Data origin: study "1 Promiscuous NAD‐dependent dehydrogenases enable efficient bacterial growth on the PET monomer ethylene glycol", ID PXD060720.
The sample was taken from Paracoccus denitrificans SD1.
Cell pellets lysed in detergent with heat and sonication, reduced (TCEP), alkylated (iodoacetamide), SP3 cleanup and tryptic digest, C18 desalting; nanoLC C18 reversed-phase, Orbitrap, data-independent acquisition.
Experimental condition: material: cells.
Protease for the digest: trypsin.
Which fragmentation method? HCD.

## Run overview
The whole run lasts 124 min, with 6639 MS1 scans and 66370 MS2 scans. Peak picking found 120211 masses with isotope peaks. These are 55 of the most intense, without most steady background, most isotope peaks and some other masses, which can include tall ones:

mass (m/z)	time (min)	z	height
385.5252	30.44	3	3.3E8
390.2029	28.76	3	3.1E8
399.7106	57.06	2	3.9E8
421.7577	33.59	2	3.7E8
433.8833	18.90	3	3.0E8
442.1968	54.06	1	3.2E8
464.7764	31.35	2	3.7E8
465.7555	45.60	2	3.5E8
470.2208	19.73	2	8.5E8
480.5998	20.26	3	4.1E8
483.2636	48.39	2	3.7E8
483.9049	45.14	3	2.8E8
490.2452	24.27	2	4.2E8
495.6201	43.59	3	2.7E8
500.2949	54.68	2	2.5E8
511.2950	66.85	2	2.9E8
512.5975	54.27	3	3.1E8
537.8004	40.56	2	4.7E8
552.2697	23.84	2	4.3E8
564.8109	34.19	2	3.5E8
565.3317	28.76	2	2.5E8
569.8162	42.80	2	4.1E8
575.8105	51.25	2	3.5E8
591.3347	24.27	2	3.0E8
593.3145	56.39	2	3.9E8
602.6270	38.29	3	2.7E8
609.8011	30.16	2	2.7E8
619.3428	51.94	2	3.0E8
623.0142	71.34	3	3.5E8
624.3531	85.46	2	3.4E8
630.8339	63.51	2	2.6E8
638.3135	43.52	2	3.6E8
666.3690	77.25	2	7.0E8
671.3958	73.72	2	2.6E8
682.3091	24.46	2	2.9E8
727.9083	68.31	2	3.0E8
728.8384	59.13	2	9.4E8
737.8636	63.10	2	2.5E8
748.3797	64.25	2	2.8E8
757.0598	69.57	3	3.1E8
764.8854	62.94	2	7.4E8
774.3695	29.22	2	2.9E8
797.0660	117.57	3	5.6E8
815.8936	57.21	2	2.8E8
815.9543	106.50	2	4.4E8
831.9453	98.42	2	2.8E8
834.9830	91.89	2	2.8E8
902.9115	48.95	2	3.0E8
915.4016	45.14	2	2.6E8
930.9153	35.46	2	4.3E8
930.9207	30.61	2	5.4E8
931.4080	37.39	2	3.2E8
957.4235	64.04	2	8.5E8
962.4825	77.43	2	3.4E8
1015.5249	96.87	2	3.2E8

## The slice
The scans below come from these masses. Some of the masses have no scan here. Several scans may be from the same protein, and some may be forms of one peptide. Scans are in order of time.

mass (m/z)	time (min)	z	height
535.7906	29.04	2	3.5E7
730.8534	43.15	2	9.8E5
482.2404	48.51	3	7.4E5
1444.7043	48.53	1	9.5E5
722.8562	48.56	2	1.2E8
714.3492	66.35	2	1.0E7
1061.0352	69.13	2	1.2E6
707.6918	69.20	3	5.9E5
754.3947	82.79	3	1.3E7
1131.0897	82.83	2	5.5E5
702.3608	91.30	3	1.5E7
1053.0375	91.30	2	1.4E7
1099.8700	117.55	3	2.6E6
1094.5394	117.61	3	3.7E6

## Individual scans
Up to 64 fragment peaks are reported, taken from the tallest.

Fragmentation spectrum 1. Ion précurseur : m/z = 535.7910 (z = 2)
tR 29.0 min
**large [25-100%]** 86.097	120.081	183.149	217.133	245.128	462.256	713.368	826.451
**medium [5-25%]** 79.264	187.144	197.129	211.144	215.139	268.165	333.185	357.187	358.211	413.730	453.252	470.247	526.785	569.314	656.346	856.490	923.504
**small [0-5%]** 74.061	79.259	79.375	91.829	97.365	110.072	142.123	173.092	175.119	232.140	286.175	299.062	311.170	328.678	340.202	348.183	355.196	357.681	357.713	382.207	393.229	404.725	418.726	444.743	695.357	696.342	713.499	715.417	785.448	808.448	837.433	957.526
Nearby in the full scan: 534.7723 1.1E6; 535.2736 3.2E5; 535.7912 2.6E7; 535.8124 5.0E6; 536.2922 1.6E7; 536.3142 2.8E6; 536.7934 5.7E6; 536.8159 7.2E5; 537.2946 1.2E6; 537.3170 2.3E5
Matched peaks: 175.119 = y1 +R, 232.140 = y2 +G, 333.185 = y3 +T, 470.247 = y4 +H, 569.314 = y5 +V, 656.346 = y6 +S, 328.678 = y6++, 713.368 = y7 +G, 357.187 = y7++, 826.451 = y8 +I, 413.730 = y8++, 923.504 = y9 +P, 462.256 = y9++, 245.128 = b2 +FP, 358.211 = b3 +I, 695.357 = y7-H2O, 696.342 = y7-NH3, 348.183 = y7-H2O++, 808.448 = y8-H2O, 404.725 = y8-H2O++, 453.252 = y9-H2O++, 340.202 = b3-H2O, 217.133 = a2, 526.785 = parent-H2O++, 183.149 = PI-CO internal, 211.144 = PI internal, 268.165 = PIG internal, 355.196 = PIGS internal, 74.061 = imm T, 86.097 = imm L/I, 110.072 = imm H, 120.081 = imm F
Top hit: FPIGSVHTGR
Reliability: very strong

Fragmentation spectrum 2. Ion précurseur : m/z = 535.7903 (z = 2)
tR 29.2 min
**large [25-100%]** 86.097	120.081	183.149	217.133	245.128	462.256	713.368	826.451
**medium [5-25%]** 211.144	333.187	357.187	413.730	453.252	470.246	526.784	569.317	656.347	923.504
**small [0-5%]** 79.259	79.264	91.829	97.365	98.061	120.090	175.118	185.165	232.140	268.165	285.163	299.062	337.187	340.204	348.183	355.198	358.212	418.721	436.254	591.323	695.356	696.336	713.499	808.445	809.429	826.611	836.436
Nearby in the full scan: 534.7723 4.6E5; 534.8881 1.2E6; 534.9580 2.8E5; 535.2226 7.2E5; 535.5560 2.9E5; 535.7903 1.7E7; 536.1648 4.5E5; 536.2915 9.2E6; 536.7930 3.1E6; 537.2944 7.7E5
The same precursor as scan 1 and at about the same time. The peaks in common include scan 1's y5, y6, y7, y7++, y8, y8++, y9 and y9++.
Matched peaks: 175.118 = y1 +R, 232.140 = y2 +G, 333.187 = y3 +T, 470.246 = y4 +H, 569.317 = y5 +V, 285.163 = y5++, 656.347 = y6 +S, 713.368 = y7 +G, 357.187 = y7++, 826.451 = y8 +I, 413.730 = y8++, 923.504 = y9 +P, 462.256 = y9++, 245.128 = b2 +FP, 358.212 = b3 +I, 695.356 = y7-H2O, 696.336 = y7-NH3, 348.183 = y7-H2O++, 808.445 = y8-H2O, 809.429 = y8-NH3, 453.252 = y9-H2O++, 340.204 = b3-H2O, 217.133 = a2, 526.784 = parent-H2O++, 183.149 = PI-CO internal, 211.144 = PI internal, 268.165 = PIG internal, 355.198 = PIGS internal, 591.323 = PIGSVH internal, 86.097 = imm L/I, 120.081 = imm F
Top hit: FPIGSVHTGR
Reliability: very strong

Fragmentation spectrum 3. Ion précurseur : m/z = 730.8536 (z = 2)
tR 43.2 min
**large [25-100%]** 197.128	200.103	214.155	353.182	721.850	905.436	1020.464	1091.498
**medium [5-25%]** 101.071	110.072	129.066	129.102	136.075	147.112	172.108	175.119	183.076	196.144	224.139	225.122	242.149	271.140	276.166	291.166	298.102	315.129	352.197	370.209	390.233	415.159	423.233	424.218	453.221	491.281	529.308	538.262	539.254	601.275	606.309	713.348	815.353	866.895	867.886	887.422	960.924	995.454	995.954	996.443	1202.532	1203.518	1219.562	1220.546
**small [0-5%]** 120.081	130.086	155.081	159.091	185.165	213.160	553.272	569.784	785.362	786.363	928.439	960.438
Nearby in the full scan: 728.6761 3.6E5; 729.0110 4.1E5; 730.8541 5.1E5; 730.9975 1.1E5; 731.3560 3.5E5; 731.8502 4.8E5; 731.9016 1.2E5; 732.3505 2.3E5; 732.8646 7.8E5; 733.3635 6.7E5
Matched peaks: 147.112 = y1 +K, 291.166 = y3 +GS, 390.233 = y4 +V, 491.281 = y5 +T, 606.309 = y6 +D, 905.436 = y8 +PW(ox), 453.221 = y8++, 1020.464 = y9 +D, 1091.498 = y10 +A, 1219.562 = y11 +Q, 242.149 = b2 +QL, 370.209 = b3 +Q, 129.102 = y1-H2O, 130.086 = y1-NH3, 887.422 = y8-H2O, 1202.532 = y11-NH3, 601.275 = y11-H2O++, 224.139 = b2-H2O, 225.122 = b2-NH3, 352.197 = b3-H2O, 353.182 = b3-NH3, 423.233 = b4-H2O, 424.218 = b4-NH3, 538.262 = b5-H2O, 101.071 = a1, 214.155 = a2, 721.850 = parent-H2O++, 172.108 = QA-CO internal, 200.103 = QA internal, 315.129 = QAD internal, 415.159 = DPW(ox) internal, 159.091 = imm W
Top hit: QLQADPW(ox)DTVGSK
Reliability: moderate
Alternatives: QLQADP(ox)WDTVGSK - very weak

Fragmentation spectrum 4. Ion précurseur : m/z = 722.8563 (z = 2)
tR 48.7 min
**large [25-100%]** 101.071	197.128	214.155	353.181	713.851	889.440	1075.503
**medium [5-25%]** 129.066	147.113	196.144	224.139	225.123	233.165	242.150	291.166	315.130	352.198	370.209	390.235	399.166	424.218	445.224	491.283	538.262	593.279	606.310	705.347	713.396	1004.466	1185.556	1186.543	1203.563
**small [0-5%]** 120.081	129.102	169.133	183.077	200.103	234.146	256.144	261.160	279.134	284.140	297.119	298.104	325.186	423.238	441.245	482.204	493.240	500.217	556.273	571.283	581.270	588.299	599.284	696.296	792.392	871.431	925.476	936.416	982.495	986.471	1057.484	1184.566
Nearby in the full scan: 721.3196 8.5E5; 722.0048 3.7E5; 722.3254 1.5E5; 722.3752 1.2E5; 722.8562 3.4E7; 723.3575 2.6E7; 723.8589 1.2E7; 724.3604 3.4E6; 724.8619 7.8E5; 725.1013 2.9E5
Matched peaks: 147.113 = y1 +K, 234.146 = y2 +S, 291.166 = y3 +G, 390.235 = y4 +V, 491.283 = y5 +T, 606.310 = y6 +D, 792.392 = y7 +W, 889.440 = y8 +P, 445.224 = y8++, 1004.466 = y9 +D, 1075.503 = y10 +A, 538.262 = y10++, 1203.563 = y11 +Q, 242.150 = b2 +QL, 370.209 = b3 +Q, 441.245 = b4 +A, 556.273 = b5 +D, 129.102 = y1-H2O, 588.299 = y6-H2O, 871.431 = y8-H2O, 1185.556 = y11-H2O, 1186.543 = y11-NH3, 593.279 = y11-H2O++, 224.139 = b2-H2O, 225.123 = b2-NH3, 352.198 = b3-H2O, 353.181 = b3-NH3, 423.238 = b4-H2O, 424.218 = b4-NH3, 936.416 = b8-H2O, 101.071 = a1, 214.155 = a2, 713.851 = parent-H2O++, 200.103 = QA internal, 256.144 = PW-CO internal, 284.140 = PW internal, 315.130 = QAD internal, 399.166 = DPW internal, 500.217 = PWDT internal, 599.284 = PWDTV internal
Top hit: QLQADPWDTVGSK
Reliability: very strong

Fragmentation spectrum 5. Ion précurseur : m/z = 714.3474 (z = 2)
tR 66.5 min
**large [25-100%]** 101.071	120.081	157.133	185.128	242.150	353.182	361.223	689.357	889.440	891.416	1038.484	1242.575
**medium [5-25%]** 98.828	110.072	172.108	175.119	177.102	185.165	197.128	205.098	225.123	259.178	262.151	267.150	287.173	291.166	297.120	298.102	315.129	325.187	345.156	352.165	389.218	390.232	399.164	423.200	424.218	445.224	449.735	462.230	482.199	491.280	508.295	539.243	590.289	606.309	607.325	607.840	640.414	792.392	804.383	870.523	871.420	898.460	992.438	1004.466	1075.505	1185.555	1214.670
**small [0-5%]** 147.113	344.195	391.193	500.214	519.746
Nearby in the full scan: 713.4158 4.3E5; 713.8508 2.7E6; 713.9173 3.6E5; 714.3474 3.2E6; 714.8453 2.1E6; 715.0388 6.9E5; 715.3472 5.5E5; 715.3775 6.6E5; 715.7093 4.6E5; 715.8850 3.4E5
Compared with scan 4, the neutral mass is about 17.02 Da lighter. Recurring here: that scan's y4, y5, y6, y7, y8, y8++, y9 and y10. Moved by the same mass: scan 4's b3 to 353.182, b4 to 424.218, b5 to 539.243.
Matched peaks: 147.113 = y1 +K, 291.166 = y3 +GS, 390.232 = y4 +V, 491.280 = y5 +T, 606.309 = y6 +D, 792.392 = y7 +W, 889.440 = y8 +P, 445.224 = y8++, 1004.466 = y9 +D, 1075.505 = y10 +A, 225.123 = b2 +(pyro)-QL, 353.182 = b3 +Q, 424.218 = b4 +A, 539.243 = b5 +D, 1185.555 = y11-H2O, 197.128 = a2, 325.187 = a3, 315.129 = QAD internal, 399.164 = DPW internal, 500.214 = PWDT internal, 101.071 = imm Q
Top hit: (pyro)-QLQADPWDTVGSK
Reliability: strong
Likely interfering peptide: ALGFFSDVQAESR (2+, m/z 713.85): 175.119 = y1, 185.128 = b2, 242.150 = b3, 262.151 = y2, 389.218 = b4, 391.193 = y3, 462.230 = y4, 590.289 = y5, 689.357 = y6, 804.383 = y7, 891.416 = y8, 1038.484 = y9, 1242.575 = y11

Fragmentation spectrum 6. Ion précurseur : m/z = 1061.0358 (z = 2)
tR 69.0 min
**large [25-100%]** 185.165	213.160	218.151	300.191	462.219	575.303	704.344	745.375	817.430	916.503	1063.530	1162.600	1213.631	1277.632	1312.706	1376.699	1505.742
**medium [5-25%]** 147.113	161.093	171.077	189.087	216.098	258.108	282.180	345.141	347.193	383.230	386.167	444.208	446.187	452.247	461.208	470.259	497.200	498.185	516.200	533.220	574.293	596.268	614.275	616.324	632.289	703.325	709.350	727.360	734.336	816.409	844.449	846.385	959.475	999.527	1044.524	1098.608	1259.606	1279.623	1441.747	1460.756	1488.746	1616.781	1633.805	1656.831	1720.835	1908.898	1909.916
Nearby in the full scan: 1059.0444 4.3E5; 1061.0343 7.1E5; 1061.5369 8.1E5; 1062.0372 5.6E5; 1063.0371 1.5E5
Matched peaks: 147.113 = y1 +K, 218.151 = y2 +A, 347.193 = y3 +E, 462.219 = y4 +D, 575.303 = y5 +I, 704.344 = y6 +E, 817.430 = y7 +L, 916.503 = y8 +V, 1063.530 = y9 +M(ox), 1162.600 = y10 +V, 1277.632 = y11 +D, 1376.699 = y12 +V, 1505.742 = y13 +E, 1633.805 = y14 +Q, 1720.835 = y15 +S, 1908.898 = y17 +ST, 213.160 = b2 +IV, 300.191 = b3 +S, 616.324 = b6 +TSQ, 745.375 = b7 +E, 844.449 = b8 +V, 959.475 = b9 +D, 444.208 = y4-H2O, 1098.608 = y10-CH4SO, 1213.631 = y11-CH4SO, 1259.606 = y11-H2O, 1312.706 = y12-CH4SO, 1441.747 = y13-CH4SO, 1616.781 = y14-NH3, 1656.831 = y15-CH4SO, 282.180 = b3-H2O, 383.230 = b4-H2O, 470.259 = b5-H2O, 727.360 = b7-H2O, 185.165 = a2, 161.093 = ST-CO internal, 171.077 = ST-H2O internal, 189.087 = ST internal, 216.098 = SQ internal, 258.108 = QE internal, 345.141 = SQE internal, 446.187 = TSQE internal, 461.208 = VDVM(ox) internal, 1909.916 = y17 M+1
Top hit: IVSTSQEVDVM(ox)VLEIDEAK
Reliability: very strong

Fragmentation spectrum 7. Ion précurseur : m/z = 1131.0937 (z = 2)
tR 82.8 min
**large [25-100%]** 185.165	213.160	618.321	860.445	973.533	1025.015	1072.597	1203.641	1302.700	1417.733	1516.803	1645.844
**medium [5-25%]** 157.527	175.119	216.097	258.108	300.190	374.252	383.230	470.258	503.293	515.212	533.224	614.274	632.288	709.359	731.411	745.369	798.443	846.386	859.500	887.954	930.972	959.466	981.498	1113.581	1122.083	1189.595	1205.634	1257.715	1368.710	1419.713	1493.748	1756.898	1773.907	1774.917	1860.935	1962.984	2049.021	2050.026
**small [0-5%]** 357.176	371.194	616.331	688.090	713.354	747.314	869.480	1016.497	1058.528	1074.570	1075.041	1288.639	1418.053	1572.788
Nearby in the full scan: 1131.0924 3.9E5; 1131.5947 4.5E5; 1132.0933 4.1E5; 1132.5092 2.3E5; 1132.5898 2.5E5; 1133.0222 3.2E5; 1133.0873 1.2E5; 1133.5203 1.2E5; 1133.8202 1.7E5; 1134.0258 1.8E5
Compared with scan 6, this peptide measures about 140.12 Da heavier. Shared peaks include scan 6's b2, b3, b6, b7 and b9. Shifted by that mass: that scan's y9 to 1203.641 (y10 here), y10 to 1302.700 (y11 here), y11 to 1417.733 (y12 here), y12 to 1516.803 (y13 here), y13 to 1645.844 (y14 here).
Matched peaks: 175.119 = y1 +R, 374.252 = y3 +AK, 503.293 = y4 +E, 618.321 = y5 +D, 731.411 = y6 +I, 860.445 = y7 +E, 973.533 = y8 +L, 1072.597 = y9 +V, 1203.641 = y10 +M, 1302.700 = y11 +V, 1417.733 = y12 +D, 1516.803 = y13 +V, 1645.844 = y14 +E, 1773.907 = y15 +Q, 1860.935 = y16 +S, 930.972 = y16++, 981.498 = y17++ +T, 2049.021 = y18 +S, 1025.015 = y18++, 213.160 = b2 +IV, 300.190 = b3 +S, 616.331 = b6 +TSQ, 745.369 = b7 +E, 959.466 = b9 +VD, 1058.528 = b10 +V, 1288.639 = b12 +MV, 1756.898 = y15-NH3, 1016.497 = y18-NH3++, 383.230 = b4-H2O, 470.258 = b5-H2O, 185.165 = a2, 1122.083 = parent-H2O++, 216.097 = SQ internal, 258.108 = QE internal, 357.176 = QEV internal, 1774.917 = y15 M+1
Top hit: IVSTSQEVDVMVLEIDEAKR
Reliability: strong

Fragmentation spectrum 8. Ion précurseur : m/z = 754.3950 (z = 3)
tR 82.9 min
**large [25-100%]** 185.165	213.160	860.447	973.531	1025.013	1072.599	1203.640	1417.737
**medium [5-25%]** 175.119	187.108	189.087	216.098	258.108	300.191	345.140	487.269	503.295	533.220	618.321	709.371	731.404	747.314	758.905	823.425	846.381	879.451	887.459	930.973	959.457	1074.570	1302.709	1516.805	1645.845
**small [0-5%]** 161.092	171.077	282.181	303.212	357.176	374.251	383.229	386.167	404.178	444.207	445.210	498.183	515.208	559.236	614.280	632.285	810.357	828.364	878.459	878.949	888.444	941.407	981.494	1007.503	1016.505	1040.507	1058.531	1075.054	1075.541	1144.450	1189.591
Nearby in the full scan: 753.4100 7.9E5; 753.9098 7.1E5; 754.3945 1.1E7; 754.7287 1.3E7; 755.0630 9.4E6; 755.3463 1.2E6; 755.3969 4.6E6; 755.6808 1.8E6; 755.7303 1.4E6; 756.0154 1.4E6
Same neutral mass as scan 7, in a different charge state and at about the same time. The peaks in common include that scan's y10, y11, y12, y13, y14, y16++, y17++ and y18++.
Matched peaks: 175.119 = y1 +R, 303.212 = y2 +K, 374.251 = y3 +A, 503.295 = y4 +E, 618.321 = y5 +D, 731.404 = y6 +I, 860.447 = y7 +E, 973.531 = y8 +L, 487.269 = y8++, 1072.599 = y9 +V, 1203.640 = y10 +M, 1302.709 = y11 +V, 1417.737 = y12 +D, 709.371 = y12++, 1516.805 = y13 +V, 758.905 = y13++, 1645.845 = y14 +E, 823.425 = y14++, 887.459 = y15++ +Q, 930.973 = y16++ +S, 981.494 = y17++ +T, 1025.013 = y18++ +S, 213.160 = b2 +IV, 300.191 = b3 +S, 1058.531 = b10, 878.459 = y15-H2O++, 878.949 = y15-NH3++, 1016.505 = y18-NH3++, 282.181 = b3-H2O, 383.229 = b4-H2O, 185.165 = a2, 161.092 = ST-CO internal, 171.077 = ST-H2O internal, 187.108 = VS internal, 189.087 = ST internal, 216.098 = SQ internal, 258.108 = QE internal, 345.140 = SQE internal, 357.176 = QEV internal, 404.178 = STSQ internal, 444.207 = SQEV internal, 445.210 = VDVM internal, 879.451 = y15-NH3++ M+1
Top hit: IVSTSQEVDVMVLEIDEAKR
Reliability: very strong

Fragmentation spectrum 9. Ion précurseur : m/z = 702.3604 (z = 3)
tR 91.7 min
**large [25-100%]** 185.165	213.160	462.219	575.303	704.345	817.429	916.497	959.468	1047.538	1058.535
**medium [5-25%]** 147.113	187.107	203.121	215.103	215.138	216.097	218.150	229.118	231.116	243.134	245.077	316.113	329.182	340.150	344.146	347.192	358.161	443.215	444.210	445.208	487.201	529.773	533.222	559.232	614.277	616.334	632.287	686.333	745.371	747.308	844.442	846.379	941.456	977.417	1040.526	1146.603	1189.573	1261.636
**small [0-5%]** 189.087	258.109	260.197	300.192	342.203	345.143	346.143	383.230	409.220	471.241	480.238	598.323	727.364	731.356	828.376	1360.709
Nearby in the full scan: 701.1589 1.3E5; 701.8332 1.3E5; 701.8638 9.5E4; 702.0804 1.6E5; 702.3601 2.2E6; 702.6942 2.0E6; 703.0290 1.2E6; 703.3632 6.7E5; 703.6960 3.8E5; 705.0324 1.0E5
Relative to scan 6, the neutral mass is about 16.00 Da lighter. The peaks in common include scan 6's y1, y2, y3, y4, y5, y6, y7 and y8. Moved by the same mass: that scan's y9 to 1047.538, y10 to 1146.603, y11 to 1261.636, y12 to 1360.709.
Matched peaks: 147.113 = y1 +K, 218.150 = y2 +A, 347.192 = y3 +E, 462.219 = y4 +D, 575.303 = y5 +I, 704.345 = y6 +E, 817.429 = y7 +L, 409.220 = y7++, 916.497 = y8 +V, 1047.538 = y9 +M, 1146.603 = y10 +V, 1261.636 = y11 +D, 1360.709 = y12 +V, 213.160 = b2 +IV, 300.192 = b3 +S, 616.334 = b6 +TSQ, 745.371 = b7 +E, 844.442 = b8 +V, 959.468 = b9 +D, 1058.535 = b10 +V, 1189.573 = b11 +M, 329.182 = y3-H2O, 444.210 = y4-H2O, 686.333 = y6-H2O, 383.230 = b4-H2O, 598.323 = b6-H2O, 727.364 = b7-H2O, 941.456 = b9-H2O, 1040.526 = b10-H2O, 185.165 = a2, 187.107 = VS internal, 189.087 = ST internal, 203.121 = VM-CO internal, 215.103 = VD internal, 215.138 = LE-CO internal, 216.097 = SQ internal, 229.118 = EV internal, 231.116 = VM internal, 243.134 = LE internal, 245.077 = DE internal, 258.109 = QE internal, 316.113 = DEA internal, 340.150 = EID-H2O internal, 342.203 = VLE internal, 344.146 = EVD internal, 345.143 = SQE internal, 346.143 = DVM internal, 358.161 = EID internal, 443.215 = EVDV internal, 471.241 = LEID internal, 487.201 = EIDE internal
Top hit: IVSTSQEVDVMVLEIDEAK
Reliability: very strong

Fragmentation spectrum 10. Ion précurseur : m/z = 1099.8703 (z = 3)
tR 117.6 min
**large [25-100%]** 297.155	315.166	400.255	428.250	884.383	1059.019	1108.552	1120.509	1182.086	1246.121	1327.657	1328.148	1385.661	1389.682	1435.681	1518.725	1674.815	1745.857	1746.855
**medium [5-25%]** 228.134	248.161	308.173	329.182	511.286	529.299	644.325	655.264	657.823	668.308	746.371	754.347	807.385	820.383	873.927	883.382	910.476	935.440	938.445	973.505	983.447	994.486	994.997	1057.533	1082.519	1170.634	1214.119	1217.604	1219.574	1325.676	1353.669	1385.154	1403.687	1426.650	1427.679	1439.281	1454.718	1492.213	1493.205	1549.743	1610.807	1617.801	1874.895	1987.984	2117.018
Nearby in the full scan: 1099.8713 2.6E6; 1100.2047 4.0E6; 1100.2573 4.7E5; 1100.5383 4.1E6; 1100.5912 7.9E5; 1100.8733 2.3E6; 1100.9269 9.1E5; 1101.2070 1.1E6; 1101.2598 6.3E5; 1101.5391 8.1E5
Matched peaks: 248.161 = y2 +TK, 668.308 = y5 +M(ox)SW, 884.383 = y7 +SE, 983.447 = y8 +V, 1120.509 = y9 +H, 1219.574 = y10 +V, 1389.682 = y12 +GL, 1518.725 = y13 +E, 1617.801 = y14 +V, 1674.815 = y15 +G, 1745.857 = y16 +A, 1874.895 = y17 +E, 1987.984 = y18 +L, 994.486 = y18++, 2117.018 = y19 +E, 1059.019 = y19++, 1108.552 = y20++ +V, 1182.086 = y21++ +F, 1217.604 = y22++ +A, 1246.121 = y23++ +G, 1327.657 = y24++ +Y, 1385.154 = y25++ +D, 1435.681 = y26++ +T, 1492.213 = y27++ +I, 315.166 = b3 +VTN, 428.250 = b4 +I, 529.299 = b5 +T, 644.325 = b6 +D, 807.385 = b7 +Y, 935.440 = b9 +GA, 1082.519 = b10 +F, 820.383 = y7-CH4SO, 657.823 = y11-H2O++, 1325.676 = y12-CH4SO, 1454.718 = y13-CH4SO, 1610.807 = y15-CH4SO, 1214.119 = y23-CH4SO++, 1403.687 = y26-CH4SO++, 297.155 = b3-H2O, 511.286 = b5-H2O, 400.255 = a4, 228.134 = NI internal, 329.182 = TNI internal, 1328.148 = y24++ M+1, 1385.661 = y25++ M+1, 1746.855 = y16 M+1
Top hit: VTNITDYGAFVELEAGVEGLVHVSEM(ox)SWTK
Reliability: very strong

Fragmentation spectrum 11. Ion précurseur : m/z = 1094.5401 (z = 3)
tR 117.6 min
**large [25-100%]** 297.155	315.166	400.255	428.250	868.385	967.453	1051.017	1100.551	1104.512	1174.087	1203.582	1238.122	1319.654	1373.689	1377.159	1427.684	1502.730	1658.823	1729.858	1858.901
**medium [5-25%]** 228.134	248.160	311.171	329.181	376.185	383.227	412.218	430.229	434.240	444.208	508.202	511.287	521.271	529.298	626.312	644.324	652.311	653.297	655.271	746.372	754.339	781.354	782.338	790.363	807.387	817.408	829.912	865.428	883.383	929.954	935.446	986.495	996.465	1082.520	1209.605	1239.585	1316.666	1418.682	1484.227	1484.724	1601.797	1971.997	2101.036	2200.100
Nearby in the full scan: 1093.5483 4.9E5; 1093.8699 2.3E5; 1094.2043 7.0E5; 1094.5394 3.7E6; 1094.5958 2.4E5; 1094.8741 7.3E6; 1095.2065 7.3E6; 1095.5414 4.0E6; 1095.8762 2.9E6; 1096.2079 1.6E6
Against scan 10, the neutral mass is about 15.99 Da lighter. Shared peaks include scan 10's b3, b4, b5, b6, b7, b9, b10 and y2. Shifted by that mass: that scan's y5 to 652.311, y7 to 868.385, y8 to 967.453, y9 to 1104.512, y10 to 1203.582.
Matched peaks: 248.160 = y2 +TK, 434.240 = y3 +W, 521.271 = y4 +S, 652.311 = y5 +M, 781.354 = y6 +E, 868.385 = y7 +S, 967.453 = y8 +V, 1104.512 = y9 +H, 1203.582 = y10 +V, 1316.666 = y11 +L, 1373.689 = y12 +G, 1502.730 = y13 +E, 1601.797 = y14 +V, 1658.823 = y15 +G, 829.912 = y15++, 1729.858 = y16 +A, 865.428 = y16++, 1858.901 = y17 +E, 929.954 = y17++, 1971.997 = y18 +L, 986.495 = y18++, 2101.036 = y19 +E, 1051.017 = y19++, 2200.100 = y20 +V, 1100.551 = y20++, 1174.087 = y21++ +F, 1209.605 = y22++ +A, 1238.122 = y23++ +G, 1319.654 = y24++ +Y, 1377.159 = y25++ +D, 1427.684 = y26++ +T, 1484.227 = y27++ +I, 315.166 = b3 +VTN, 428.250 = b4 +I, 529.298 = b5 +T, 644.324 = b6 +D, 807.387 = b7 +Y, 935.446 = b9 +GA, 1082.520 = b10 +F, 1484.724 = y13-H2O, 1418.682 = y26-H2O++, 297.155 = b3-H2O, 511.287 = b5-H2O, 626.312 = b6-H2O, 790.363 = b7-NH3, 400.255 = a4, 228.134 = NI internal, 311.171 = TNI-H2O internal, 329.181 = TNI internal, 376.185 = FVE internal, 430.229 = TNIT internal, 444.208 = NITD internal
Top hit: VTNITDYGAFVELEAGVEGLVHVSEMSWTK
Reliability: very strong

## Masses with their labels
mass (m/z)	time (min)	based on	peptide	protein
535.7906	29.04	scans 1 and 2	FPIGSVHTGR	30S ribosomal protein S1 (A1B8K8)
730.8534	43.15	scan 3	QLQADPW(ox)DTVGSK (uncertain)	30S ribosomal protein S1 (A1B8K8), if the peptide is right
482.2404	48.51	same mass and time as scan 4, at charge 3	QLQADPWDTVGSK	30S ribosomal protein S1 (A1B8K8)
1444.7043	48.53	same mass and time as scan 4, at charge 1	QLQADPWDTVGSK	30S ribosomal protein S1 (A1B8K8)
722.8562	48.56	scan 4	QLQADPWDTVGSK	30S ribosomal protein S1 (A1B8K8)
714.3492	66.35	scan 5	(pyro)-QLQADPWDTVGSK	30S ribosomal protein S1 (A1B8K8)
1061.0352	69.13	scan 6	IVSTSQEVDVM(ox)VLEIDEAK	30S ribosomal protein S1 (A1B8K8)
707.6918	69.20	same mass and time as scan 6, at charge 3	IVSTSQEVDVM(ox)VLEIDEAK	30S ribosomal protein S1 (A1B8K8)
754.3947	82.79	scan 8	IVSTSQEVDVMVLEIDEAKR	30S ribosomal protein S1 (A1B8K8)
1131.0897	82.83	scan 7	IVSTSQEVDVMVLEIDEAKR	30S ribosomal protein S1 (A1B8K8)
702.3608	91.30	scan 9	IVSTSQEVDVMVLEIDEAK	30S ribosomal protein S1 (A1B8K8)
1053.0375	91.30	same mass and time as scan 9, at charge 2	IVSTSQEVDVMVLEIDEAK	30S ribosomal protein S1 (A1B8K8)
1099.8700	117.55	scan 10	VTNITDYGAFVELEAGVEGLVHVSEM(ox)SWTK	30S ribosomal protein S1 (A1B8K8)
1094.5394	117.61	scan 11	VTNITDYGAFVELEAGVEGLVHVSEMSWTK	30S ribosomal protein S1 (A1B8K8)

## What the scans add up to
- Scans 1, 2, 4, 5, 6, 7, 8, 9, 10 and 11: 5 peptides of 30S ribosomal protein S1 (Pden_3786, A1B8K8). These scans cover residues 278-330 and 338-357 of its 571 residues. Scan 3 may belong here too.